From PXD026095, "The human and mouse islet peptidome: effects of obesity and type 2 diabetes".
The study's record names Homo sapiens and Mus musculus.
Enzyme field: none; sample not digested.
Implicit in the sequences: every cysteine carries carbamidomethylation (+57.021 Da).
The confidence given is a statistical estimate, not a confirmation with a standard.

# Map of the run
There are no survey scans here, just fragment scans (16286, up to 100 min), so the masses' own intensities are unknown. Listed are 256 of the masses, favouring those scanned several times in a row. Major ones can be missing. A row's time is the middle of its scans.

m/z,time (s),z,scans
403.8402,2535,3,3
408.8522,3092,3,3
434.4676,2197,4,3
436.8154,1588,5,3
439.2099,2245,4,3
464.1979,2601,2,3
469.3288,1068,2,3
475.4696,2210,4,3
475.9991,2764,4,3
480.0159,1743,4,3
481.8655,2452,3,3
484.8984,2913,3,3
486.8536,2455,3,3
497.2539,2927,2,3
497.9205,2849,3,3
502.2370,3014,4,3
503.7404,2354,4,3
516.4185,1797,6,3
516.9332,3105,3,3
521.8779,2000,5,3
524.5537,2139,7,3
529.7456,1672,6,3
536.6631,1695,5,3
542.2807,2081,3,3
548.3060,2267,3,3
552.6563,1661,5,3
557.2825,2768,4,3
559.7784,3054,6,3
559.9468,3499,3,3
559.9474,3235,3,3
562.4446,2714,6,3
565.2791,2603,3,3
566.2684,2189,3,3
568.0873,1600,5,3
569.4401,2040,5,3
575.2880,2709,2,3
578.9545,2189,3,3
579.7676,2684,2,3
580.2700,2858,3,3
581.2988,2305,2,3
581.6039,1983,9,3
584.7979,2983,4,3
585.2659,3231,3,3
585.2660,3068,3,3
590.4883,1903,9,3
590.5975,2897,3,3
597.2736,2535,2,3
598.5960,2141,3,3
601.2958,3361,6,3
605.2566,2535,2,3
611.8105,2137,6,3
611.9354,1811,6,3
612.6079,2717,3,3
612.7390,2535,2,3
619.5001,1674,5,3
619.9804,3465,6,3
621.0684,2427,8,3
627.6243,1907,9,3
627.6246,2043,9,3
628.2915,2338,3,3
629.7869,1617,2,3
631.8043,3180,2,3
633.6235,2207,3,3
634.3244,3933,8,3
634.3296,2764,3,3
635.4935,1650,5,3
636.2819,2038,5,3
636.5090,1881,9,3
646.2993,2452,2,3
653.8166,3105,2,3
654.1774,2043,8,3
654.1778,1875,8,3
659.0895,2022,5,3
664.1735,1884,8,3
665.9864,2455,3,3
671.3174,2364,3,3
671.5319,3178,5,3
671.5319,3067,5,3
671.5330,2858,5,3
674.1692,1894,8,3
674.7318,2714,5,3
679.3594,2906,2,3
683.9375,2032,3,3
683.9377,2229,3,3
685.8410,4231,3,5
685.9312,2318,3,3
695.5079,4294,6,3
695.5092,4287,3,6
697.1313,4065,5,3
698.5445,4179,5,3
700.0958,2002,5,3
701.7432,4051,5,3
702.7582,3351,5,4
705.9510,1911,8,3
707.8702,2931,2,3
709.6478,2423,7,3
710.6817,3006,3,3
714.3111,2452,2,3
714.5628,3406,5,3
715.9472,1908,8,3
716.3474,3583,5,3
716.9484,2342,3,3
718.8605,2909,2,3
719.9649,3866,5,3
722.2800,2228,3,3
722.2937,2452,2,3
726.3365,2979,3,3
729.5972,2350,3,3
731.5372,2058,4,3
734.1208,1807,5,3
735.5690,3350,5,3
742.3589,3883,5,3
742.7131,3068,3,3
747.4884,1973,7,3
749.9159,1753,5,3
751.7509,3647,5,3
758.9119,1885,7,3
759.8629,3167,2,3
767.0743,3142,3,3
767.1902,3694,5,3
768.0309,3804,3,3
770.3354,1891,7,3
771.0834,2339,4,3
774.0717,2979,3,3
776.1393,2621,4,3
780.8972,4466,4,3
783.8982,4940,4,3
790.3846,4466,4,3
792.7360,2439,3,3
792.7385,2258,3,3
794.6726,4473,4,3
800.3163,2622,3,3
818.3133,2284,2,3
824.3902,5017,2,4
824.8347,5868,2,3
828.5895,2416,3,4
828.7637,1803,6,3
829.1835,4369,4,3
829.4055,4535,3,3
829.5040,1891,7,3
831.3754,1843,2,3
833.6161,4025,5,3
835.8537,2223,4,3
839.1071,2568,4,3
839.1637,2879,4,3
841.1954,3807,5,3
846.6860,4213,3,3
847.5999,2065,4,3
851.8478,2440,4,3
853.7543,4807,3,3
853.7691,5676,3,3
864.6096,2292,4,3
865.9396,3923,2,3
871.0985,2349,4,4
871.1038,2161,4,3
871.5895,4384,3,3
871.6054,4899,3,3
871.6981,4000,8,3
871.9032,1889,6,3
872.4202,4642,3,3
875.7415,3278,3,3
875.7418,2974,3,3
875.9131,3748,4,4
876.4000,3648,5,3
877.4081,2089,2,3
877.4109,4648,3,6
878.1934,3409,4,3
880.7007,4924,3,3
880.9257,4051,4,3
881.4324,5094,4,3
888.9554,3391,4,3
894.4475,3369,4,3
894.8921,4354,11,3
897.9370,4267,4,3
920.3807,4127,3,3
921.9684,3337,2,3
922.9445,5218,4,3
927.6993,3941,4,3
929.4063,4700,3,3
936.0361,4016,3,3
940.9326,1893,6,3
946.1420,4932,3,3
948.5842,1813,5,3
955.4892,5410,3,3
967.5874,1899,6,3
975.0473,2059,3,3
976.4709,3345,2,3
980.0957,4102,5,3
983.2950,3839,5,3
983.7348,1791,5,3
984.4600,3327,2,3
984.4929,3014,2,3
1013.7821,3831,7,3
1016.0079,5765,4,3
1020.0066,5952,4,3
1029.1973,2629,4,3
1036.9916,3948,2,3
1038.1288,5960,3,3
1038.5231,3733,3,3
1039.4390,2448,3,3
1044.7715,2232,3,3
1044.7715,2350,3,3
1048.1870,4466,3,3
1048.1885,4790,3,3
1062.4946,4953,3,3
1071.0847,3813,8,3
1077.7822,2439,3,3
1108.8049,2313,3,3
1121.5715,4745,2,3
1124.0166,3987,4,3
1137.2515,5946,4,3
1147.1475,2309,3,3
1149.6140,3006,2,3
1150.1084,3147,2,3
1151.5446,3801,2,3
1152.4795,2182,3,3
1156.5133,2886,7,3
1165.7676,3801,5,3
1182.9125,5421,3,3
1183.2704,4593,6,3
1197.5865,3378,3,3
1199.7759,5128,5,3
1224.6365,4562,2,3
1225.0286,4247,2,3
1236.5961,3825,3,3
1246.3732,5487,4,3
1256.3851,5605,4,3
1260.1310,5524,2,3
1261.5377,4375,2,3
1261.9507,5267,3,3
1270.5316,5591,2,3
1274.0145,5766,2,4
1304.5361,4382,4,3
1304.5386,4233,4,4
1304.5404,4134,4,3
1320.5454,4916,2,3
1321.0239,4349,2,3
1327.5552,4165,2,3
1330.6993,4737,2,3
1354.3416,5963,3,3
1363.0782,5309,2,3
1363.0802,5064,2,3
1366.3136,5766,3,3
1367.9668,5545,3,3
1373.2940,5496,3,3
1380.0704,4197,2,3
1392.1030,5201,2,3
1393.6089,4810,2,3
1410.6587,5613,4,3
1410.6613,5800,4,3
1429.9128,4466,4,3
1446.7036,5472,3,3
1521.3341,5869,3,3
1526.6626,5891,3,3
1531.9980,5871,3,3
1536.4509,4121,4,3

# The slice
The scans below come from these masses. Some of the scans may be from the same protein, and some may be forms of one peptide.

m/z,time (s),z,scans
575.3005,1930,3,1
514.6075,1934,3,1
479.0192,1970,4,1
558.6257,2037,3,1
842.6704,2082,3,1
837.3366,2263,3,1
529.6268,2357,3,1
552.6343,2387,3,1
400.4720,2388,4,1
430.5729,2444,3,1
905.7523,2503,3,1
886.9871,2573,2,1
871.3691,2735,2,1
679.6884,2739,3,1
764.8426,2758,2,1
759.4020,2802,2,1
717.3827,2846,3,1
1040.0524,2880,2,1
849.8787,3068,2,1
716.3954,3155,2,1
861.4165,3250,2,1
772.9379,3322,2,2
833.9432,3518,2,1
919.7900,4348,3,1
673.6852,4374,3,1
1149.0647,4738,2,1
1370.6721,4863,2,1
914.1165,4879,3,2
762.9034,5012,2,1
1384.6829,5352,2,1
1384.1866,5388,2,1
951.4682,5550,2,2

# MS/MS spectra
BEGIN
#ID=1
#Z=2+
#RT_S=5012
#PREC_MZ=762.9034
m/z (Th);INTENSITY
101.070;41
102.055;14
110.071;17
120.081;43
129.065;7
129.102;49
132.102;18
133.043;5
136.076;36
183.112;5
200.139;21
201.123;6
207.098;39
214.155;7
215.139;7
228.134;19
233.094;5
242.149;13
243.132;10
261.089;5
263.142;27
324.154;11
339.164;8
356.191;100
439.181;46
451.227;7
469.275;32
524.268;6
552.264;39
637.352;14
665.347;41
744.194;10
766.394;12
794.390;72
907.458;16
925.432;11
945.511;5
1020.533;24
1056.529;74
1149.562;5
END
Annotated peaks: 356.191 -> b3, 1056.529 -> y9, 439.181 -> int(PPED), 101.070 -> Imm-Q, 665.347 -> int(PPEDLI), 552.264 -> int(PPEDL), 469.275 -> b4, 263.142 -> y2, 1020.533 -> b9, 200.139 -> a2, 228.134 -> b2, 132.102 -> y1, 907.458 -> b8, 102.055 -> Imm-E, 324.154 -> int(PPE), 339.164 -> b3-NH3
Interpretation: NLQIPPEDLIEML (prob. 0.99)
Protein: Secretogranin-2 (Scg2, Q03517, Mus musculus)

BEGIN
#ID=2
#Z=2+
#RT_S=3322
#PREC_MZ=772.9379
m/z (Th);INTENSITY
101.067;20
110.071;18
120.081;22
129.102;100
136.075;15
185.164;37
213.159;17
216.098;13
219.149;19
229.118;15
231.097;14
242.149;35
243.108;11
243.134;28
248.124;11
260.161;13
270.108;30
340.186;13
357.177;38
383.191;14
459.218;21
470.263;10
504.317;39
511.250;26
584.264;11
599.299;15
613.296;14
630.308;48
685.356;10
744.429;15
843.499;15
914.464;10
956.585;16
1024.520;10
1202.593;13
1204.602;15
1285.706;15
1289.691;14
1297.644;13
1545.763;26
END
Annotated peaks: 504.317 -> b4, 357.177 -> y3-NH3, 185.164 -> a2, 242.149 -> y2-H2O, 243.134 -> y2-NH3, 213.159 -> b2, 956.585 -> b8, 1285.706 -> b11, 1204.602 -> y10, 136.075 -> Imm-Y, 843.499 -> b7, 260.161 -> y2, 340.186 -> int(PEL), 470.263 -> int(ELLN), 1024.520 -> y9-NH3, 685.356 -> y6-NH3
Interpretation: LVKYPELLNTNQL (prob. 0.99)
Protein: Secretogranin-2 (Scg2, Q03517, Mus musculus)

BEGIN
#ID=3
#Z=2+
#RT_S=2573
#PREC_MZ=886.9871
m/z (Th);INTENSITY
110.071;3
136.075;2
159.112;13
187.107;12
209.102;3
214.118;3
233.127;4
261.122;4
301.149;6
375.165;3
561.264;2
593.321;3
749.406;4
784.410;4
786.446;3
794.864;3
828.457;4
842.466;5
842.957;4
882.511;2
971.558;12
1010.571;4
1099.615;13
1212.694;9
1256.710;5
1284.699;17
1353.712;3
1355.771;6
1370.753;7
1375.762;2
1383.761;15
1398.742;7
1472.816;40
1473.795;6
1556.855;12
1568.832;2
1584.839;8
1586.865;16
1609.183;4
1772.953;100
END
Annotated peaks: 1772.953 -> prec, 1472.816 -> y13, 1586.865 -> y14, 159.112 -> a2, 1099.615 -> y10, 971.558 -> y9, 1556.855 -> a14, 187.107 -> b2, 1212.694 -> y11, 1584.839 -> b14, 301.149 -> b3, 842.466 -> b15(2+), 1256.710 -> b11, 261.122 -> int(PY), 233.127 -> int(PY-CO), 1353.712 -> b12-H2O, 375.165 -> int(NPY), 214.118 -> int(VN), 786.446 -> y7, 136.075 -> Imm-Y, 1375.762 -> y12, 561.264 -> b5, 1568.832 -> y14-H2O
Interpretation: SVNPYLQGKRLDNVVA (prob. 0.99)
Protein: Neuroendocrine protein 7B2 (Scg5, P12961, Mus musculus)

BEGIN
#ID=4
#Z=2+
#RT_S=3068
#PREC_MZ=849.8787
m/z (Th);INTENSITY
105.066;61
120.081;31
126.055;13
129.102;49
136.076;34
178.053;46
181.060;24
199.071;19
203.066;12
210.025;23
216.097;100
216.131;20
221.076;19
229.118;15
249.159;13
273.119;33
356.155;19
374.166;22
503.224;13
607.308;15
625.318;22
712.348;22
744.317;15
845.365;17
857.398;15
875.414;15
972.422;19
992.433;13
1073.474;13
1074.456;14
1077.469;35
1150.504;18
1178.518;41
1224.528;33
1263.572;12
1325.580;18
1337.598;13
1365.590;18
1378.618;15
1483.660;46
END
Annotated peaks: 216.097 -> b2, 1483.660 -> y13, 1178.518 -> y10, 1077.469 -> y9, 136.076 -> Imm-Y, 273.119 -> b3, 120.081 -> Imm-F, 712.348 -> y6, 374.166 -> b4, 625.318 -> y5, 199.071 -> b2-NH3, 356.155 -> b4-H2O, 221.076 -> y2, 972.422 -> y8-H2O, 1365.590 -> b12, 1325.580 -> y11, 607.308 -> y5-H2O, 875.414 -> y7, 229.118 -> int(LD), 857.398 -> y7-H2O, 1337.598 -> a12, 503.224 -> b5-H2O, 203.066 -> y2-H2O
Interpretation: SQGTFTSDYSKYLDS (prob. 0.99)
Protein: Pro-glucagon (Gcg, P55095, Mus musculus)

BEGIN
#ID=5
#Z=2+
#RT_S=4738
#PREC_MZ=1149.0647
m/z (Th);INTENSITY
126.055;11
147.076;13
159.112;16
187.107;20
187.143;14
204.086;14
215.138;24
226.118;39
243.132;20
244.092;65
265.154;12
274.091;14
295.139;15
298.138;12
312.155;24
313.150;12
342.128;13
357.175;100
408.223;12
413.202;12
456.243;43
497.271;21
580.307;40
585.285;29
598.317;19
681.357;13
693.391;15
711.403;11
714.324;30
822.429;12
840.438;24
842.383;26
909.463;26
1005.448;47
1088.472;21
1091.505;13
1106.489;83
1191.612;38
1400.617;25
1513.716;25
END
Annotated peaks: 357.175 -> b3, 1106.489 -> b9, 244.092 -> b2, 1005.448 -> b8, 456.243 -> b4, 226.118 -> int(PQ), 1191.612 -> y11, 714.324 -> b6, 585.285 -> b5, 842.383 -> b7, 1400.617 -> b12-H2O, 1513.716 -> b13-H2O, 215.138 -> int(TL), 497.271 -> int(PQSLA), 243.132 -> int(EI), 187.107 -> int(SV), 598.317 -> int(PQSLAT), 159.112 -> int(SV-CO), 295.139 -> int(PQS-H2O), 187.143 -> int(TL-CO), 265.154 -> y2, 313.150 -> int(PQS)
Interpretation: NEIVEEQYTPQSLATLESVF (prob. 0.90)
Protein: Secretogranin-2 (Scg2, Q03517, Mus musculus)

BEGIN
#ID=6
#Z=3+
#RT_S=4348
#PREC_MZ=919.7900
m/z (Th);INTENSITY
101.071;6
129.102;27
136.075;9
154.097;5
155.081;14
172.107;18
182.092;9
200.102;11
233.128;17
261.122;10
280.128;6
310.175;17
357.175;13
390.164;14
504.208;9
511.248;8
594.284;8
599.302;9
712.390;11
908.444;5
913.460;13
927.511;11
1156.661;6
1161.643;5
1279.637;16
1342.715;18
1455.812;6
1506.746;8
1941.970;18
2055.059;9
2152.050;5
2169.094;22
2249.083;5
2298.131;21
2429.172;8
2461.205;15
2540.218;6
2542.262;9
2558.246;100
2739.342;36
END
Annotated peaks: 2558.246 -> y21, 2169.094 -> y18, 2298.131 -> y19, 172.107 -> a2, 1941.970 -> y16, 1342.715 -> y11, 310.175 -> y2, 233.128 -> int(PY-CO), 1279.637 -> y21(2+), 2461.205 -> y20, 390.164 -> int(PYE), 357.175 -> int(ENL), 200.102 -> b2, 261.122 -> int(PY), 504.208 -> int(PYEN), 2055.059 -> y17, 182.092 -> b2-H2O, 136.075 -> Imm-Y, 1156.661 -> y9, 2540.218 -> y21-H2O, 280.128 -> b3-NH3, 101.071 -> a1, 1455.812 -> y12, 2152.050 -> y18-NH3
Interpretation: QAPYENLNDQELGEYLARMLVKY (prob. 0.90)
Protein: Secretogranin-2 (Scg2, Q03517, Mus musculus)

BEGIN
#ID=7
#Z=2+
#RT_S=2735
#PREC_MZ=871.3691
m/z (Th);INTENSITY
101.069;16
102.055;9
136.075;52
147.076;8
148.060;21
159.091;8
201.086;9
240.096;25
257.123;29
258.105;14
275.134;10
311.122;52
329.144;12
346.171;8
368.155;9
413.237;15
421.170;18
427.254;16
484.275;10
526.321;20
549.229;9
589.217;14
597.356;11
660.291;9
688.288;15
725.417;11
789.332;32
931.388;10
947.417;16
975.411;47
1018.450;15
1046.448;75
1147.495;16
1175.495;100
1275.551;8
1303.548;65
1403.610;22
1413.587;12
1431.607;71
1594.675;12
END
Annotated peaks: 1175.495 -> b10, 1046.448 -> b9, 1431.607 -> b12, 1303.548 -> b11, 311.122 -> y2, 136.075 -> Imm-Y, 975.411 -> b8, 789.332 -> b7, 257.123 -> int(QQ), 240.096 -> int(EQ-H2O), 1403.610 -> a12, 148.060 -> y1, 421.170 -> y3-H2O, 947.417 -> a8, 1147.495 -> a10, 101.069 -> Imm-Q, 688.288 -> b6, 1018.450 -> a9, 258.105 -> int(EQ), 589.217 -> b5, 1594.675 -> b13, 329.144 -> int(AEQ), 1413.587 -> b12-H2O, 102.055 -> Imm-E, 549.229 -> y4-H2O, 201.086 -> int(AE), 660.291 -> a6, 159.091 -> Imm-W, 1275.551 -> a11
Interpretation: SDDDRVTWAEQQYE (prob. 0.99)
Protein: Neuroendocrine convertase 1 (Pcsk1, P63239, Mus musculus)

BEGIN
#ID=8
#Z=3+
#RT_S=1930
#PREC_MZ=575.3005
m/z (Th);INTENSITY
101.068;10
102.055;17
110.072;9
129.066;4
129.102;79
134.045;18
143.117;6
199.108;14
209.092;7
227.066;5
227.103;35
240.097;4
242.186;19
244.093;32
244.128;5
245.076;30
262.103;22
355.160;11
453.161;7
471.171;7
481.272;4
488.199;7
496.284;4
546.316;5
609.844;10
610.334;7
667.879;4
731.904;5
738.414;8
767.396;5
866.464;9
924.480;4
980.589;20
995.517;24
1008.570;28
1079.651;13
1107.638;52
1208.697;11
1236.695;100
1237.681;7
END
Annotated peaks: 1236.695 -> b12, 227.103 -> int(EP), 244.093 -> y2-H2O, 245.076 -> y2-NH3, 262.103 -> y2, 242.186 -> b2, 134.045 -> y1, 102.055 -> Imm-E, 199.108 -> int(EP-CO), 355.160 -> int(PEQ), 1208.697 -> a12, 609.844 -> b12-H2O(2+), 610.334 -> b12-NH3(2+), 471.171 -> y4-NH3, 209.092 -> int(EP-H2O), 488.199 -> y4, 731.904 -> b14(2+), 129.066 -> int(AG), 481.272 -> b5-H2O, 496.284 -> b10-NH3(2+)
Interpretation: LKAGEKPNGLVEPEQD (prob. 0.90)
Protein: Secretogranin-2 (Scg2, Q03517, Mus musculus)

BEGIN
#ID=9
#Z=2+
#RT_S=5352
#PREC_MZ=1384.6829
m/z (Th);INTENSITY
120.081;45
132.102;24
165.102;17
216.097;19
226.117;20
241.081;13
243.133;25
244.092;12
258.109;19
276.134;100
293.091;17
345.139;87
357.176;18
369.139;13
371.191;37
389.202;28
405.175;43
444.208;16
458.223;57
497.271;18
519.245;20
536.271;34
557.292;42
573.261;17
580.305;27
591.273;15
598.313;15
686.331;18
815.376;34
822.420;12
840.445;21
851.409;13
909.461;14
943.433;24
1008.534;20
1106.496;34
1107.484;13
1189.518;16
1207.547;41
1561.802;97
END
Annotated peaks: 276.134 -> int(FQ), 1561.802 -> y14, 345.139 -> b3, 458.223 -> b4, 120.081 -> Imm-F, 405.175 -> int(FQE), 557.292 -> b5, 1207.547 -> b10, 371.191 -> y3-H2O, 815.376 -> b7, 1106.496 -> b9, 536.271 -> y4, 389.202 -> y3, 243.133 -> y2-H2O, 132.102 -> y1, 943.433 -> b8, 226.117 -> int(PQ), 519.245 -> y4-NH3, 216.097 -> b2, 258.109 -> int(EQ), 686.331 -> b6, 357.176 -> int(NEI), 497.271 -> int(PQSLA), 851.409 -> y7, 244.092 -> int(NE)
Interpretation: TNEIVEEQYTPQSLATLESVFQEL (prob. 0.99)
Protein: Secretogranin-2 (Scg2, Q03517, Mus musculus)

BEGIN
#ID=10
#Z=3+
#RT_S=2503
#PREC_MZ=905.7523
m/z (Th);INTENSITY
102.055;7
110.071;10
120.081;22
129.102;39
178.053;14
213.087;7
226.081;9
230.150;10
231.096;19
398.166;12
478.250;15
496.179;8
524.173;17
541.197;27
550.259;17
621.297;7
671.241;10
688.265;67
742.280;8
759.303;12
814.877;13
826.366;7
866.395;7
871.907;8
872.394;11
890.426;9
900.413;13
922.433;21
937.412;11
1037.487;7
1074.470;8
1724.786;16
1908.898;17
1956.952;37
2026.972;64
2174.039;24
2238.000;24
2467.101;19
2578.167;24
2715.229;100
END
Annotated peaks: 2715.229 -> prec, 688.265 -> b6, 1956.952 -> y17, 541.197 -> b5, 2238.000 -> b20, 2578.167 -> b23-H2O, 120.081 -> Imm-F, 922.433 -> y16(2+), 231.096 -> y2-H2O, 524.173 -> b5-NH3, 1724.786 -> y15-H2O, 478.250 -> y4, 814.877 -> y14(2+), 759.303 -> b7, 872.394 -> b8, 937.412 -> y8, 110.071 -> Imm-H, 230.150 -> int(TK), 671.241 -> b6-NH3, 226.081 -> b2, 871.907 -> y15(2+), 1074.470 -> y9, 742.280 -> b7-NH3, 102.055 -> y1-H2O
Interpretation: (-17.03)-QNSNNFALTNPEKSIHQESDTKET (prob. 0.90)
Protein: Nucleotide exchange factor SIL1 (Sil1, Q9EPK6, Mus musculus)

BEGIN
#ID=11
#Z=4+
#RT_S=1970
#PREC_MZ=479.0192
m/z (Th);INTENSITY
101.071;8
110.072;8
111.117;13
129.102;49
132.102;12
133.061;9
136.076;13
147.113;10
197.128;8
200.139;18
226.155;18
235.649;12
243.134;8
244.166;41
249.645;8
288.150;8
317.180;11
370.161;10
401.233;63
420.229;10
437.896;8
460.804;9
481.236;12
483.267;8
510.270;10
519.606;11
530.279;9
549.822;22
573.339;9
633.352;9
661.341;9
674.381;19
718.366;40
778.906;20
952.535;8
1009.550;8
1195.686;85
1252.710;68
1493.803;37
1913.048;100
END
Annotated peaks: 1913.048 -> prec, 1195.686 -> y11, 1252.710 -> y12, 401.233 -> b3, 129.102 -> y1-H2O, 244.166 -> y2, 718.366 -> b6, 549.822 -> y10(2+), 778.906 -> b14(2+), 226.155 -> y2-H2O, 136.076 -> Imm-Y, 519.606 -> b14(3+), 147.113 -> y1, 633.352 -> a5, 661.341 -> b5, 101.071 -> Imm-Q, 288.150 -> b2, 249.645 -> b4(2+)
Interpretation: MRLPYGPGKSRANQIPK (prob. 0.99)
Protein: Secretogranin-2 (Scg2, Q03517, Mus musculus)

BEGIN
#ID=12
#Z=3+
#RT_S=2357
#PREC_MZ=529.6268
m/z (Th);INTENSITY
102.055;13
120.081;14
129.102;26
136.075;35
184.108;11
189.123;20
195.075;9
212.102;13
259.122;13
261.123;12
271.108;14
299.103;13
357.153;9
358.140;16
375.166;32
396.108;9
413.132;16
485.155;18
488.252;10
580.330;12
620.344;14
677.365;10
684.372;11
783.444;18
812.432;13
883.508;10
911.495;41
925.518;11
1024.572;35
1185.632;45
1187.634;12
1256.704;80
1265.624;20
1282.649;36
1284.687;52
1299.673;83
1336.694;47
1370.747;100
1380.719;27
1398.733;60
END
Annotated peaks: 1370.747 -> a12, 1299.673 -> b11, 1398.733 -> b12, 1185.632 -> b10, 1282.649 -> b11-NH3, 136.075 -> Imm-Y, 375.166 -> b3, 1380.719 -> b12-H2O, 189.123 -> y2, 358.140 -> b3-NH3, 212.102 -> b2, 184.108 -> a2, 488.252 -> b4, 357.153 -> b3-H2O, 195.075 -> b2-NH3
Interpretation: NPYLQGKRLDNVVA (prob. 0.90)
Protein: Neuroendocrine protein 7B2 (Scg5, P12961, Mus musculus)

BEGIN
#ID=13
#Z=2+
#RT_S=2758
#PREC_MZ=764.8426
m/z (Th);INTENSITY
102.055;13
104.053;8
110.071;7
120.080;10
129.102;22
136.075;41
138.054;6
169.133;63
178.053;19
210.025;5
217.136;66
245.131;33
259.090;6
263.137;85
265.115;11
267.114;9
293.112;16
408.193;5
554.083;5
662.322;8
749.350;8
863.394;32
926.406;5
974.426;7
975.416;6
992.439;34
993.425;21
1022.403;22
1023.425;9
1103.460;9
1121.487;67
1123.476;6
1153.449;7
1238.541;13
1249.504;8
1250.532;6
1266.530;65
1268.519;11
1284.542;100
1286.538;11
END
Annotated peaks: 1284.542 -> y10, 263.137 -> y2, 1121.487 -> y9, 217.136 -> a2, 1266.530 -> b10, 136.075 -> Imm-Y, 992.439 -> y8, 245.131 -> b2, 863.394 -> y7, 293.112 -> int(YE), 1238.541 -> a10, 102.055 -> Imm-E, 265.115 -> int(YE-CO), 120.080 -> Imm-F, 1103.460 -> y9-H2O, 1249.504 -> b10-NH3, 104.053 -> Imm-M, 662.322 -> y5, 749.350 -> y6, 974.426 -> y8-H2O, 975.416 -> y8-NH3, 259.090 -> int(EE), 408.193 -> b3
Interpretation: LMYEENSRENPF (prob. 0.99)
Protein: Secretogranin-2 (Scg2, Q03517, Mus musculus)

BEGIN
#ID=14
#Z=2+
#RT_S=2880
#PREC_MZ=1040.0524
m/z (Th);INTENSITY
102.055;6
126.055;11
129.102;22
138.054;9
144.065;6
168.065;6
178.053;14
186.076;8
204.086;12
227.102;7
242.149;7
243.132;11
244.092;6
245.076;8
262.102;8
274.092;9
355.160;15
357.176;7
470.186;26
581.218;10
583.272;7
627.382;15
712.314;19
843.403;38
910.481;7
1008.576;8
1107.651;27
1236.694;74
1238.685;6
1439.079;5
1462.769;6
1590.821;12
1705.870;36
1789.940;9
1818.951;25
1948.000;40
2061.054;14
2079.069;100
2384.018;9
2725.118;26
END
Annotated peaks: 1236.694 -> b12, 1948.000 -> b18, 843.403 -> y7, 1705.870 -> b16, 1107.651 -> b11, 470.186 -> int(PEQD), 1818.951 -> b17, 712.314 -> int(PEQDLE), 355.160 -> int(PEQ), 627.382 -> b6, 1590.821 -> b15, 243.132 -> y2-H2O, 1008.576 -> b10, 357.176 -> int(QDL), 227.102 -> int(EP), 583.272 -> int(PEQDL), 1462.769 -> b14, 102.055 -> Imm-E, 244.092 -> int(QD)
Interpretation: LKAGEKPNGLVEPEQDLEL (prob. 0.98)
Protein: Secretogranin-2 (Scg2, Q03517, Mus musculus)

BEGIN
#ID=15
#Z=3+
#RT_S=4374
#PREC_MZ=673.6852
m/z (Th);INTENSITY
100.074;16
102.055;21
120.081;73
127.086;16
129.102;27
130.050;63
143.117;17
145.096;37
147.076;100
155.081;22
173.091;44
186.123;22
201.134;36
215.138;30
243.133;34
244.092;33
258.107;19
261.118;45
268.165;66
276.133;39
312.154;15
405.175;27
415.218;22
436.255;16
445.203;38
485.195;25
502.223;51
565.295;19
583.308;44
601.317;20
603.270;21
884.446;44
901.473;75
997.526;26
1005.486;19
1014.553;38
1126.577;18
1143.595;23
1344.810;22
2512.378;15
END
Annotated peaks: 147.076 -> y1, 901.473 -> y9, 120.081 -> Imm-F, 268.165 -> b3-H2O, 130.050 -> y1-NH3, 502.223 -> y5, 261.118 -> y2, 884.446 -> y9-NH3, 173.091 -> b2, 583.308 -> b6-H2O, 276.133 -> int(FQ), 445.203 -> y4, 1014.553 -> y10, 145.096 -> a2, 243.133 -> int(LE), 244.092 -> y2-NH3, 215.138 -> int(TL), 405.175 -> int(FQE), 997.526 -> y10-NH3, 485.195 -> y5-NH3, 1143.595 -> y11, 186.123 -> int(GK), 155.081 -> b2-H2O, 415.218 -> b4, 102.055 -> Imm-E, 603.270 -> y6, 601.317 -> b6, 258.107 -> int(QE), 1005.486 -> b9, 1126.577 -> y11-NH3
Interpretation: ATLESVFQELGKLTGPSNQ (prob. 0.99)
Protein: Secretogranin-2 (Scg2, Q03517, Mus musculus)

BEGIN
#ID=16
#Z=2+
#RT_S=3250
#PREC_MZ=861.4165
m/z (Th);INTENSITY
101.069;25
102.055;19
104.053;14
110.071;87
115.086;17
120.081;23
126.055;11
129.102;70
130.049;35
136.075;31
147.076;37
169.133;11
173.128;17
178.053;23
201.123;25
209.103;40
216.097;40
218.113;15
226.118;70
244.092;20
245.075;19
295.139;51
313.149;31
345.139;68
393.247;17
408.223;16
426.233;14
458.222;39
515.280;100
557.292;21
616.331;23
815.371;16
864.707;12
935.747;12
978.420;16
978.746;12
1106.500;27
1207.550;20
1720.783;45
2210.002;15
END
Compared with scan 9, the neutral mass is about 1046.53 Da lighter. Recurring here: scan 9's b2, b3, b4, b5, b7, b9 and b10. Moved by the same mass: that scan's y14 to 515.280 (y5 here).
Annotated peaks: 515.280 -> y5, 345.139 -> b3, 295.139 -> int(PQS-H2O), 216.097 -> b2, 458.222 -> b4, 136.075 -> Imm-Y, 313.149 -> int(PQS), 1106.500 -> b9, 101.069 -> Imm-Q, 616.331 -> y6, 557.292 -> b5, 1207.550 -> b10, 102.055 -> Imm-E, 815.371 -> b7, 426.233 -> int(PQSL)
Interpretation: TNEIVEEQYTPQSLA (prob. 0.99)
Protein: Secretogranin-2 (Scg2, Q03517, Mus musculus)

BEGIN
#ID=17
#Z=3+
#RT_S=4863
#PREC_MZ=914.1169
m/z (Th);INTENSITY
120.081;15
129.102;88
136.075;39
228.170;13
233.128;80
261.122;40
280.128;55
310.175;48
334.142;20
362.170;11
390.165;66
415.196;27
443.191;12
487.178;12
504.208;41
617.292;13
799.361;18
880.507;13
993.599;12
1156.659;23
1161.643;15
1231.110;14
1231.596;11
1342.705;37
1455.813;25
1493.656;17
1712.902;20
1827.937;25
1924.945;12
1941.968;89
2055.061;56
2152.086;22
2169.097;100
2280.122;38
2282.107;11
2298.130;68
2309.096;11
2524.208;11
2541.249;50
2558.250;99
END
Relative to scan 6, this peptide measures about 17.02 Da lighter. Shared peaks include that scan's y9, y11, y12, y16, y17, y18, y19 and y21.
Annotated peaks: 2169.097 -> y18, 2558.250 -> y21, 1941.968 -> y16, 233.128 -> int(PY-CO), 2298.130 -> y19, 390.165 -> int(PYE), 2055.061 -> y17, 280.128 -> b3, 2541.249 -> b22-H2O, 310.175 -> y2, 504.208 -> int(PYEN), 261.122 -> int(PY), 136.075 -> Imm-Y, 2280.122 -> y19-H2O, 1342.705 -> y11, 415.196 -> a4, 1455.813 -> y12, 1827.937 -> y15, 1156.659 -> y9, 2152.086 -> y18-NH3, 1712.902 -> y14, 799.361 -> b7, 1231.110 -> y20(2+), 880.507 -> y7, 617.292 -> int(PYENL), 228.170 -> int(VK), 487.178 -> int(NDQE), 443.191 -> b4, 993.599 -> y8, 1924.945 -> y16-NH3
Interpretation: (-17.03)-QAPYENLNDQELGEYLARMLVKY (prob. 0.99)
Protein: Secretogranin-2 (Scg2, Q03517, Mus musculus)

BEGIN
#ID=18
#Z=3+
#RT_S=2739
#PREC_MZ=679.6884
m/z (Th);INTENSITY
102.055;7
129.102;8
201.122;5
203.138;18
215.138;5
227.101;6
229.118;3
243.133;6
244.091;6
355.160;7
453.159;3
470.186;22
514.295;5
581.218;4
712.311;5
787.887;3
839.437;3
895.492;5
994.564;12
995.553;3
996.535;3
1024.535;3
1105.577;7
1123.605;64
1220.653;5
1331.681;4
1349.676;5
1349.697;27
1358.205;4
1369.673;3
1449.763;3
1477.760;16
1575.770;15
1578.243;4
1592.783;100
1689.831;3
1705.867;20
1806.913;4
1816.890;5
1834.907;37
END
Annotated peaks: 1592.783 -> b15, 1123.605 -> b11, 1834.907 -> b17, 1349.697 -> b13, 470.186 -> int(PEQD), 1705.867 -> b16, 203.138 -> y2, 1477.760 -> b14, 1575.770 -> b15-NH3, 994.564 -> b10, 355.160 -> int(PEQ), 102.055 -> Imm-E, 227.101 -> int(EP), 243.133 -> int(LE), 244.091 -> int(QD), 712.311 -> int(PEQDLE), 1220.653 -> b12, 895.492 -> b9, 1816.890 -> b17-H2O, 215.138 -> int(LE-CO), 514.295 -> b5, 201.122 -> int(VE-CO), 1806.913 -> a17, 1331.681 -> b13-H2O, 787.887 -> b15-H2O(2+), 229.118 -> int(VE), 1449.763 -> a14
Interpretation: KAGEKPNGLVEPEQDLELA (prob. 0.99)
Protein: Secretogranin-2 (Scg2, Q03517, Mus musculus)

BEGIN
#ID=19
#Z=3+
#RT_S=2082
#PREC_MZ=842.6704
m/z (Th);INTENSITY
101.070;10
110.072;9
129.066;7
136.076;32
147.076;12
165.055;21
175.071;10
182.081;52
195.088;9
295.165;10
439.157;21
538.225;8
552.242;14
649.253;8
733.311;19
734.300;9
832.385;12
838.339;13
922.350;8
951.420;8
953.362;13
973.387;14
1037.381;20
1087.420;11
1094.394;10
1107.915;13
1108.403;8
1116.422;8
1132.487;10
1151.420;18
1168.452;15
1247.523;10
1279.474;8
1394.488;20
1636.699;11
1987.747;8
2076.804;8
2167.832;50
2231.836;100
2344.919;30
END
Annotated peaks: 2231.836 -> b21, 182.081 -> y1, 2167.832 -> b21-CH4SO, 136.076 -> Imm-Y, 2344.919 -> b22, 439.157 -> int(GHED), 1037.381 -> b9, 1394.488 -> b13, 733.311 -> y6, 1151.420 -> b11, 973.387 -> b9-CH4SO, 1107.915 -> b21-NH3(2+), 832.385 -> y7, 147.076 -> a2, 1087.420 -> b11-CH4SO, 175.071 -> b2, 101.070 -> Imm-Q, 1094.394 -> b10, 1247.523 -> y11, 295.165 -> y2, 1132.487 -> y10, 110.072 -> Imm-H, 195.088 -> int(GH), 922.350 -> b8, 1279.474 -> b12, 1116.422 -> b21(2+), 1987.747 -> b19
Interpretation: SSEM(+15.99)ARDEDGGQDGDQVGHEDLY (prob. 0.99)
Protein: Proenkephalin-B (Pdyn, O35417, Mus musculus)

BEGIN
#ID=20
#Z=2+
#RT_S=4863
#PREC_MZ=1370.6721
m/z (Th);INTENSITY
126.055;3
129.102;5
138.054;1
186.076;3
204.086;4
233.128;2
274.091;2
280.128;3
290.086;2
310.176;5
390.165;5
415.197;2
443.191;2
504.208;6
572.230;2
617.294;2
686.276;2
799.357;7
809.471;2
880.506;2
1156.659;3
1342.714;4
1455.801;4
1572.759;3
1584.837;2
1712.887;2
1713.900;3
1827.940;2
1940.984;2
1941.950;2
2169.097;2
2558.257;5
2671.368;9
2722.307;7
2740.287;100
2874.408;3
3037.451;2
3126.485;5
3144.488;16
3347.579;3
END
Same neutral mass as scan 17, in a different charge state and at about the same time. Recurring here: that scan's y9, y11, y12, y14, y15, y16, y18 and y21.
Annotated peaks: 799.357 -> b7, 504.208 -> int(PYEN), 390.165 -> int(PYE), 310.176 -> y2, 2558.257 -> y21, 1455.801 -> y12, 1342.714 -> y11, 1713.900 -> y14 iso1, 1156.659 -> y9, 280.128 -> b3, 1712.887 -> y14, 415.197 -> a4, 572.230 -> b5, 1941.950 -> y16, 880.506 -> y7, 443.191 -> b4, 686.276 -> b6, 1584.837 -> y13, 2169.097 -> y18, 809.471 -> y6, 1827.940 -> y15, 617.294 -> int(PYENL)
Interpretation: (-17.03)-QAPYENLNDQELGEYLARMLVKY (prob. 0.99)
Protein: Secretogranin-2 (Scg2, Q03517, Mus musculus)

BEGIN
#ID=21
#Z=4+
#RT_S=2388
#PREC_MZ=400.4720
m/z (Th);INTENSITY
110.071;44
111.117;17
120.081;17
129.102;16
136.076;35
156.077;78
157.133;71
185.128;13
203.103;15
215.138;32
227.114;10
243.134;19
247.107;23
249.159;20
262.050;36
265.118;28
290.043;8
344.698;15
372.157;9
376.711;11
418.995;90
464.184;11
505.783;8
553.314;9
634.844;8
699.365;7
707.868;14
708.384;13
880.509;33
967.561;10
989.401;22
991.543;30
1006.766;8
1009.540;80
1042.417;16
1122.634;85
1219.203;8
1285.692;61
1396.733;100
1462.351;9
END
Annotated peaks: 1396.733 -> y11-H2O, 1122.634 -> y9, 1009.540 -> y8, 156.077 -> y1, 157.133 -> a2, 1285.692 -> y10, 110.071 -> Imm-H, 136.076 -> Imm-Y, 880.509 -> y7, 215.138 -> int(LE-CO), 991.543 -> y8-H2O, 243.134 -> int(LE), 707.868 -> y11(2+), 185.128 -> b2, 376.711 -> y6(2+), 227.114 -> y2, 553.314 -> y9-NH3(2+), 634.844 -> y10-NH3(2+), 699.365 -> y11-NH3(2+)
Interpretation: ALEYIEKLRQQAH (prob. 0.99)
Protein: Secretogranin-2 (Scg2, Q03517, Mus musculus)

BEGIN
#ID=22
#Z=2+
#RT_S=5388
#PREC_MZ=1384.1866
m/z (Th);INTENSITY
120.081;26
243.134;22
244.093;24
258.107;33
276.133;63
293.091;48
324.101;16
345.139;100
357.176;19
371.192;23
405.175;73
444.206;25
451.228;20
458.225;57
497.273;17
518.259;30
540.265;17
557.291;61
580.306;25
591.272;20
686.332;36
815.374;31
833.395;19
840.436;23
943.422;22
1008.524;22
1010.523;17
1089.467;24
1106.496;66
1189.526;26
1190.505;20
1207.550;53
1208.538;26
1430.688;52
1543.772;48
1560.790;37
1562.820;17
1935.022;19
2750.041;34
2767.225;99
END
Compared with scan 9, the neutral mass is about 0.99 Da lighter. The peaks in common include that scan's b3, b4, b5, b6, b7, b9 and b10.
Annotated peaks: 345.139 -> b3, 405.175 -> int(FQE), 1106.496 -> b9, 276.133 -> int(FQ), 557.291 -> b5, 458.225 -> b4, 1207.550 -> b10, 686.332 -> b6, 258.107 -> int(EQ), 815.374 -> b7, 518.259 -> y4-NH3, 1189.526 -> b10-H2O, 120.081 -> Imm-F, 1089.467 -> b9-NH3, 244.093 -> int(NE), 371.192 -> y3-NH3, 243.134 -> int(EI), 833.395 -> y7-NH3, 357.176 -> int(NEI), 497.273 -> int(PQSLA), 540.265 -> b5-NH3
Interpretation: TNEIVEEQYTPQSLATLESVFQEL-(-0.98) (prob. 0.90)
Protein: Secretogranin-2 (Scg2, Q03517, Mus musculus)

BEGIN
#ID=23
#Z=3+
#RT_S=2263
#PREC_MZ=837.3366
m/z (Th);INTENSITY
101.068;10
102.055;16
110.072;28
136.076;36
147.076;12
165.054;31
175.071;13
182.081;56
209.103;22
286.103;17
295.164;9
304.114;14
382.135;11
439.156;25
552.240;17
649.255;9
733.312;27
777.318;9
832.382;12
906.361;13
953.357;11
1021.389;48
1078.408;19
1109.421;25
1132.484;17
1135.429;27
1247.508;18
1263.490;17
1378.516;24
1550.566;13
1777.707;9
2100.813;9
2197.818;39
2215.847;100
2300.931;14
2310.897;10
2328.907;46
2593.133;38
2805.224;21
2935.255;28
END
Against scan 19, the neutral mass is about 16.00 Da lighter. Recurring here: that scan's b2, y1, y2, y6, y7, y10 and y11. Moved by the same mass: that scan's b8 to 906.361, b9 to 1021.389, b10 to 1078.408, b11 to 1135.429, b12 to 1263.490.
Annotated peaks: 2215.847 -> b21, 182.081 -> y1, 1021.389 -> b9, 2328.907 -> b22, 2197.818 -> b21-H2O, 136.076 -> Imm-Y, 110.072 -> Imm-H, 1135.429 -> b11, 733.312 -> y6, 439.156 -> int(GHED), 1378.516 -> b13, 1078.408 -> b10, 1247.508 -> y11, 1132.484 -> y10, 286.103 -> b3-H2O, 1263.490 -> b12, 102.055 -> Imm-E, 2300.931 -> a22, 304.114 -> b3, 175.071 -> b2, 906.361 -> b8, 1550.566 -> b15, 147.076 -> a2, 832.382 -> y7, 382.135 -> int(HED), 2310.897 -> b22-H2O, 2100.813 -> b20, 295.164 -> y2, 777.318 -> b7
Interpretation: SSEMARDEDGGQDGDQVGHEDLY (prob. 0.99)
Protein: Proenkephalin-B (Pdyn, O35417, Mus musculus)

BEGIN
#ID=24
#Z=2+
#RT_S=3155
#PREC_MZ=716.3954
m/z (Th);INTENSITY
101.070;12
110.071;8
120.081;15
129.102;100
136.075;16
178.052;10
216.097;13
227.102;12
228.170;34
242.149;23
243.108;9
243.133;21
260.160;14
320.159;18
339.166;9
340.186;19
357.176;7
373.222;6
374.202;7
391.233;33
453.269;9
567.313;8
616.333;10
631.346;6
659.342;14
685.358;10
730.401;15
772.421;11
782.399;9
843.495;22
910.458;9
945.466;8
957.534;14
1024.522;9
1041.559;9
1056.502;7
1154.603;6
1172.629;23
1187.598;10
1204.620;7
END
Compared with scan 2, this peptide measures about 113.09 Da lighter. Recurring here: scan 2's y2 and y10. Moved by the same mass: that scan's b4 to 391.233 (b3 here), b8 to 843.495 (b7 here), b11 to 1172.629 (b10 here).
Annotated peaks: 228.170 -> b2, 391.233 -> b3, 1172.629 -> b10, 242.149 -> y2-H2O, 843.495 -> b7, 243.133 -> y2-NH3, 340.186 -> int(PEL), 136.075 -> Imm-Y, 260.160 -> y2, 957.534 -> b8, 216.097 -> int(NT), 227.102 -> int(PE), 101.070 -> Imm-Q, 1187.598 -> y10-NH3, 453.269 -> int(PELL), 1041.559 -> y9, 1024.522 -> y9-NH3, 243.108 -> int(NQ), 567.313 -> int(PELLN), 1204.620 -> y10, 357.176 -> y3-NH3, 374.202 -> y3, 373.222 -> b3-H2O
Interpretation: VKYPELLNTNQL (prob. 0.99)
Protein: Secretogranin-2 (Scg2, Q03517, Mus musculus)

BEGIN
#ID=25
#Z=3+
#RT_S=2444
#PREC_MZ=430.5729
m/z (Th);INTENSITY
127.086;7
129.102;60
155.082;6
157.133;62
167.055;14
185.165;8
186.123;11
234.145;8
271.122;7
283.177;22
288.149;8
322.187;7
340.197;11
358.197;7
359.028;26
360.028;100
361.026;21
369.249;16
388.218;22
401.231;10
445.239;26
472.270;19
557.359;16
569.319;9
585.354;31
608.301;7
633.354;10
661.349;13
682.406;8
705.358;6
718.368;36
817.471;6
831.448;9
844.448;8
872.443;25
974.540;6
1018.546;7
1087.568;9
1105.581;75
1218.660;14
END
Annotated peaks: 1105.581 -> y10, 157.133 -> a2, 585.354 -> b5, 445.239 -> y5, 388.218 -> y4, 283.177 -> int(PGK), 472.270 -> b4, 557.359 -> a5, 1218.660 -> y11, 340.197 -> int(GPGK), 401.231 -> int(LMR), 1087.568 -> y10-H2O, 682.406 -> b6, 234.145 -> y2, 608.301 -> y6, 705.358 -> y7, 974.540 -> y9
Interpretation: ALMRLPYGPGKS (prob. 0.99)
Protein: Secretogranin-2 (Scg2, Q03517, Mus musculus)

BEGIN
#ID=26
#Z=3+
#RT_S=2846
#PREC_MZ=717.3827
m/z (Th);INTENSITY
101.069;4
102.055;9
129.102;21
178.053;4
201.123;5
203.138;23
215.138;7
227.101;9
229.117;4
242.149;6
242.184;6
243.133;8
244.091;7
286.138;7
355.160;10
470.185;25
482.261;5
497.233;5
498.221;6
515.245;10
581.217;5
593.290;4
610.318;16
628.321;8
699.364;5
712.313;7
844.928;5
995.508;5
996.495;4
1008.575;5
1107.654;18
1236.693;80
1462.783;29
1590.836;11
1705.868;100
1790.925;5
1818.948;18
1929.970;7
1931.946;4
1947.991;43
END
Relative to scan 14, the neutral mass is about 71.04 Da heavier. The peaks in common include that scan's b10, b11, b12, b14, b15, b16, b17 and b18.
Annotated peaks: 1705.868 -> b16, 1236.693 -> b12, 1947.991 -> b18, 1462.783 -> b14, 470.185 -> int(PEQD), 203.138 -> y2, 1107.654 -> b11, 1818.948 -> b17, 610.318 -> int(PNGLVE), 1590.836 -> b15, 355.160 -> int(PEQ), 102.055 -> Imm-E, 227.101 -> int(EP), 243.133 -> int(LE), 712.313 -> int(PEQDLE), 1929.970 -> b18-H2O, 244.091 -> int(QD), 215.138 -> int(LE-CO), 242.184 -> b2, 1008.575 -> b10, 201.123 -> int(VE-CO), 844.928 -> b16-NH3(2+), 482.261 -> b5-NH3, 229.117 -> int(VE), 101.069 -> Imm-Q
Interpretation: LKAGEKPNGLVEPEQDLELA (prob. 0.90)
Protein: Secretogranin-2 (Scg2, Q03517, Mus musculus)

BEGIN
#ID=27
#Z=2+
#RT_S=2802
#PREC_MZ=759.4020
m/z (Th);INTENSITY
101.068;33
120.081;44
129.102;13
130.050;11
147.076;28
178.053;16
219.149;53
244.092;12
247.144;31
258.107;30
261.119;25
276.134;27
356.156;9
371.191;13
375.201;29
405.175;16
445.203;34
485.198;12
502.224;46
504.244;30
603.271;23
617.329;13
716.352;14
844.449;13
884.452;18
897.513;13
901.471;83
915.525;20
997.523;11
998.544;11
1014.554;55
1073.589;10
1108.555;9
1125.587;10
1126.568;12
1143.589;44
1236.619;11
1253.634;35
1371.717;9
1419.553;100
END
Compared with scan 15, this peptide measures about 501.24 Da lighter. Recurring here: that scan's y1, y2, y4, y5, y6, y9, y10 and y11. Moved by the same mass: scan 15's b9 to 504.244 (b4 here).
Annotated peaks: 901.471 -> y9, 1014.554 -> y10, 219.149 -> a2, 502.224 -> y5, 1143.589 -> y11, 120.081 -> Imm-F, 1253.634 -> y12-H2O, 445.203 -> y4, 247.144 -> b2, 258.107 -> int(QE), 504.244 -> b4, 375.201 -> b3, 147.076 -> y1, 276.134 -> int(FQ), 261.119 -> y2, 603.271 -> y6, 915.525 -> b8, 884.452 -> y9-NH3, 405.175 -> int(FQE), 716.352 -> y7, 844.449 -> y8, 371.191 -> int(QEL), 897.513 -> b8-H2O, 617.329 -> b5, 1126.568 -> y11-NH3, 244.092 -> y2-NH3, 485.198 -> y5-NH3, 997.523 -> y10-NH3, 130.050 -> y1-NH3, 1073.589 -> b10, 1125.587 -> y11-H2O, 356.156 -> int(GPSN), 1371.717 -> b13
Interpretation: VFQELGKLTGPSNQ (prob. 0.99)
Protein: Secretogranin-2 (Scg2, Q03517, Mus musculus)

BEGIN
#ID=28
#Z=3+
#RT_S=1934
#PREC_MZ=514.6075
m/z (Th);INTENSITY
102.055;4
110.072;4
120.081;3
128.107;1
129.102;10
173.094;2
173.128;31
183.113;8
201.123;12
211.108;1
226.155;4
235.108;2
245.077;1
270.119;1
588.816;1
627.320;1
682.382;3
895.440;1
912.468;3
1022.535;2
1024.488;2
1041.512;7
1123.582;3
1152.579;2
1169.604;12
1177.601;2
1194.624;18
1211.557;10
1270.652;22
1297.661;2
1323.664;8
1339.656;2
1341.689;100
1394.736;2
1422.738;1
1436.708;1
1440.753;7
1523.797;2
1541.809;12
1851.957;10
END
Annotated peaks: 1341.689 -> y11, 173.128 -> a2, 1270.652 -> y10, 201.123 -> b2, 1169.604 -> y9, 1541.809 -> prec, 183.113 -> b2-H2O, 1041.512 -> y8, 1440.753 -> y12, 102.055 -> Imm-E, 120.081 -> Imm-F, 682.382 -> y5, 912.468 -> y7, 1024.488 -> y8-NH3, 1152.579 -> y9-NH3, 173.094 -> int(AT), 895.440 -> y7-NH3, 1422.738 -> y12-H2O, 627.320 -> y10-NH3(2+)
Interpretation: TVATKETEGFRRF (prob. 0.99)
Protein: Procollagen-lysine,2-oxoglutarate 5-dioxygenase 1 (Plod1, Q9R0E2, Mus musculus)

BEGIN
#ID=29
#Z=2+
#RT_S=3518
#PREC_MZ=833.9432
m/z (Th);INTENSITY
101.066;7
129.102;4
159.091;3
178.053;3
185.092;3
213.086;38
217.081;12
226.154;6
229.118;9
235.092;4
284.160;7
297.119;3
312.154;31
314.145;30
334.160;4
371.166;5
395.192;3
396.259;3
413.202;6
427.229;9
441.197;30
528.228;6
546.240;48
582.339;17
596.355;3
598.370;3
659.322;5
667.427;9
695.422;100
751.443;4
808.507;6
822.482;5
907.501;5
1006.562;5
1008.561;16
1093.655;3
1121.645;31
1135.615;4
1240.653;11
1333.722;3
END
Annotated peaks: 695.422 -> int(PKVAWI), 546.240 -> y5, 1121.645 -> b10, 312.154 -> int(PDV), 441.197 -> int(PDVE), 314.145 -> b3, 582.339 -> int(PKVAW), 1008.561 -> b9, 217.081 -> y2-H2O, 1240.653 -> y11, 427.229 -> b4, 528.228 -> y5-H2O, 822.482 -> b8, 659.322 -> y6, 334.160 -> y3, 751.443 -> b7, 235.092 -> y2, 1093.655 -> a10, 1333.722 -> b12, 297.119 -> b3-NH3, 396.259 -> int(PKVA), 159.091 -> Imm-W
Interpretation: ANQIPKVAWIPDVES (prob. 0.99)
Protein: Secretogranin-2 (Scg2, Q03517, Mus musculus)

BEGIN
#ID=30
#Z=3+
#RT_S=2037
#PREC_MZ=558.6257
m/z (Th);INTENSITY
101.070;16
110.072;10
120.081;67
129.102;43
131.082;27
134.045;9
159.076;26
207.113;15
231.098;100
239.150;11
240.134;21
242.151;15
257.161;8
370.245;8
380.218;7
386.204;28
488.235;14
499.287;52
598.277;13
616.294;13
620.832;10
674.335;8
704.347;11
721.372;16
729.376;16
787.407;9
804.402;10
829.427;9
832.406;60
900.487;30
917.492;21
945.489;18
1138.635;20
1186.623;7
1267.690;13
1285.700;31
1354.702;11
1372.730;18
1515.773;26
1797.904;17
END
Annotated peaks: 231.098 -> y2, 120.081 -> Imm-F, 832.406 -> b7, 499.287 -> int(LQKE), 386.204 -> int(QKE), 131.082 -> a2, 159.076 -> b2, 917.492 -> a8, 945.489 -> b8, 729.376 -> y6, 101.070 -> Imm-Q, 242.151 -> int(QL), 488.235 -> y4, 616.294 -> y5, 598.277 -> y5-H2O, 704.347 -> b6, 620.832 -> y10(2+), 134.045 -> y1, 257.161 -> int(QK), 370.245 -> int(LQK), 1186.623 -> b10
Interpretation: ASFQRNQLLQKEPD (prob. 0.99)
Protein: Secretogranin-2 (Scg2, Q03517, Mus musculus)

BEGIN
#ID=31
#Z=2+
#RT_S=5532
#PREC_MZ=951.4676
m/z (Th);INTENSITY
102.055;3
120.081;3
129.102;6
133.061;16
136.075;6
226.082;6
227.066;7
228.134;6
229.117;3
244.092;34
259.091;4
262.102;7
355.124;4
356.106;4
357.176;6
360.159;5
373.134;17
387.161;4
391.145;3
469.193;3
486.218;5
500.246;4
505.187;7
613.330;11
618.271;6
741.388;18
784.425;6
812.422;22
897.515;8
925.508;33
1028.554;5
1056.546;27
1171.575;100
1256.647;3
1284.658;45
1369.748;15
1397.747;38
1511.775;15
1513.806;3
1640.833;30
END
Annotated peaks: 1171.575 -> b10, 1284.658 -> b11, 1397.747 -> b12, 244.092 -> y2-H2O, 925.508 -> b8, 1640.833 -> b14, 1056.546 -> b9, 812.422 -> b7, 741.388 -> b6, 373.134 -> y3-H2O, 133.061 -> y1, 1511.775 -> b13, 1369.748 -> a12, 613.330 -> b5, 897.515 -> a8, 262.102 -> y2, 505.187 -> y4, 784.425 -> a7, 228.134 -> int(LN), 357.176 -> int(LNE), 618.271 -> y5, 1028.554 -> a9, 360.159 -> int(LMD), 486.218 -> int(LNEE), 500.246 -> b4, 259.091 -> int(EE), 387.161 -> b3, 391.145 -> y3, 102.055 -> Imm-E, 229.117 -> int(DI)
Interpretation: DDRLLQALMDILNEEN (prob. 0.99)
Protein: Neuroendocrine convertase 1 (Pcsk1, P63239, Mus musculus)

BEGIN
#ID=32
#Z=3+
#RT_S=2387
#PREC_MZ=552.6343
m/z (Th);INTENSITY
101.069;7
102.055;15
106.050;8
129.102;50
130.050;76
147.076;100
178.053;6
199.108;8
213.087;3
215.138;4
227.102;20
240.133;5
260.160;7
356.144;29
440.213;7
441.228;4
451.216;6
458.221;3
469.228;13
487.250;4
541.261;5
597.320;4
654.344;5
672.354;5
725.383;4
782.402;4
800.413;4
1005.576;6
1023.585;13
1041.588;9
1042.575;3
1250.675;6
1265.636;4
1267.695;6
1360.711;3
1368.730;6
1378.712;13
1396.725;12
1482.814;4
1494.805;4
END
Annotated peaks: 147.076 -> y1, 130.050 -> y1-NH3, 356.144 -> int(PEE), 227.102 -> int(PE), 102.055 -> a1, 1023.585 -> b9-H2O, 1378.712 -> b12-H2O, 469.228 -> int(LPEE), 1396.725 -> b12, 1041.588 -> b9, 199.108 -> int(PE-CO), 101.069 -> Imm-Q, 260.160 -> y2, 440.213 -> b4-H2O, 1267.695 -> b11, 1368.730 -> a12, 654.344 -> b6-H2O, 541.261 -> b5-H2O, 672.354 -> b6, 782.402 -> b7-H2O, 215.138 -> int(TL), 800.413 -> b7, 458.221 -> b4
Interpretation: EAKETLQKLPEEIQ (prob. 0.99)
Protein: Mannosyl-oligosaccharide 1,2-alpha-mannosidase IA (Man1a1, P45700, Mus musculus)

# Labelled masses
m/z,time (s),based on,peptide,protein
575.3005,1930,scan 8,LKAGEKPNGLVEPEQD,Scg2
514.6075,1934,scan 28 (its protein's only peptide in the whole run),TVATKETEGFRRF,Plod1 (rests on one peptide)
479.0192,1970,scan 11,MRLPYGPGKSRANQIPK,Scg2
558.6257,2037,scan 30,ASFQRNQLLQKEPD,Scg2
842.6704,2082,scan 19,SSEM(+15.99)ARDEDGGQDGDQVGHEDLY,Pdyn
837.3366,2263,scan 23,SSEMARDEDGGQDGDQVGHEDLY,Pdyn
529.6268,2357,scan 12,NPYLQGKRLDNVVA,Scg5
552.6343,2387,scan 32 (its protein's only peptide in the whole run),EAKETLQKLPEEIQ,Man1a1 (rests on one peptide)
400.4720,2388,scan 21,ALEYIEKLRQQAH,Scg2
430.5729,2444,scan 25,ALMRLPYGPGKS,Scg2
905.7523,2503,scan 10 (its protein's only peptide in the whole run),(-17.03)-QNSNNFALTNPEKSIHQESDTKET,Sil1 (rests on one peptide)
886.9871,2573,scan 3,SVNPYLQGKRLDNVVA,Scg5
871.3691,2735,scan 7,SDDDRVTWAEQQYE,Pcsk1
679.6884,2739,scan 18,KAGEKPNGLVEPEQDLELA,Scg2
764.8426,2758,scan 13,LMYEENSRENPF,Scg2
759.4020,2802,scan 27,VFQELGKLTGPSNQ,Scg2
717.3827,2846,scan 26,LKAGEKPNGLVEPEQDLELA,Scg2
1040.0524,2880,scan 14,LKAGEKPNGLVEPEQDLEL,Scg2
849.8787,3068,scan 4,SQGTFTSDYSKYLDS,Gcg
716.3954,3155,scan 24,VKYPELLNTNQL,Scg2
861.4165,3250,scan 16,TNEIVEEQYTPQSLA,Scg2
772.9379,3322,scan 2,LVKYPELLNTNQL,Scg2
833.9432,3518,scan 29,ANQIPKVAWIPDVES,Scg2
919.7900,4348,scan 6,QAPYENLNDQELGEYLARMLVKY,Scg2
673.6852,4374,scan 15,ATLESVFQELGKLTGPSNQ,Scg2
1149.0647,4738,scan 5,NEIVEEQYTPQSLATLESVF,Scg2
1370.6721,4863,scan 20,(-17.03)-QAPYENLNDQELGEYLARMLVKY,Scg2
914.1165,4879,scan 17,(-17.03)-QAPYENLNDQELGEYLARMLVKY,Scg2
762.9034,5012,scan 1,NLQIPPEDLIEML,Scg2
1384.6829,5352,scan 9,TNEIVEEQYTPQSLATLESVFQEL,Scg2
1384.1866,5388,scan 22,TNEIVEEQYTPQSLATLESVFQEL-(-0.98),Scg2
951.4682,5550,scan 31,DDRLLQALMDILNEEN,Pcsk1

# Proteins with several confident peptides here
- Scans 1, 2, 5, 6, 8, 9, 11, 13, 14, 15, 16, 17, 18, 20, 21, 22, 24, 25, 26, 27, 29 and 30: 19 peptides of Secretogranin-2 (Scg2, Q03517, Mus musculus). These scans cover residues 28-41, 58-70, 170-181, 184-216, 359-390, 464-491 and 493-524 of its 617 residues.
- Scans 3 and 12: 2 peptides of Neuroendocrine protein 7B2 (Scg5, P12961, Mus musculus). These scans cover residues 182-197 of its 212 residues.
- Scans 7 and 31: 2 peptides of Neuroendocrine convertase 1 (Pcsk1, P63239, Mus musculus). These scans cover residues 91-104 and 738-753 of its 753 residues.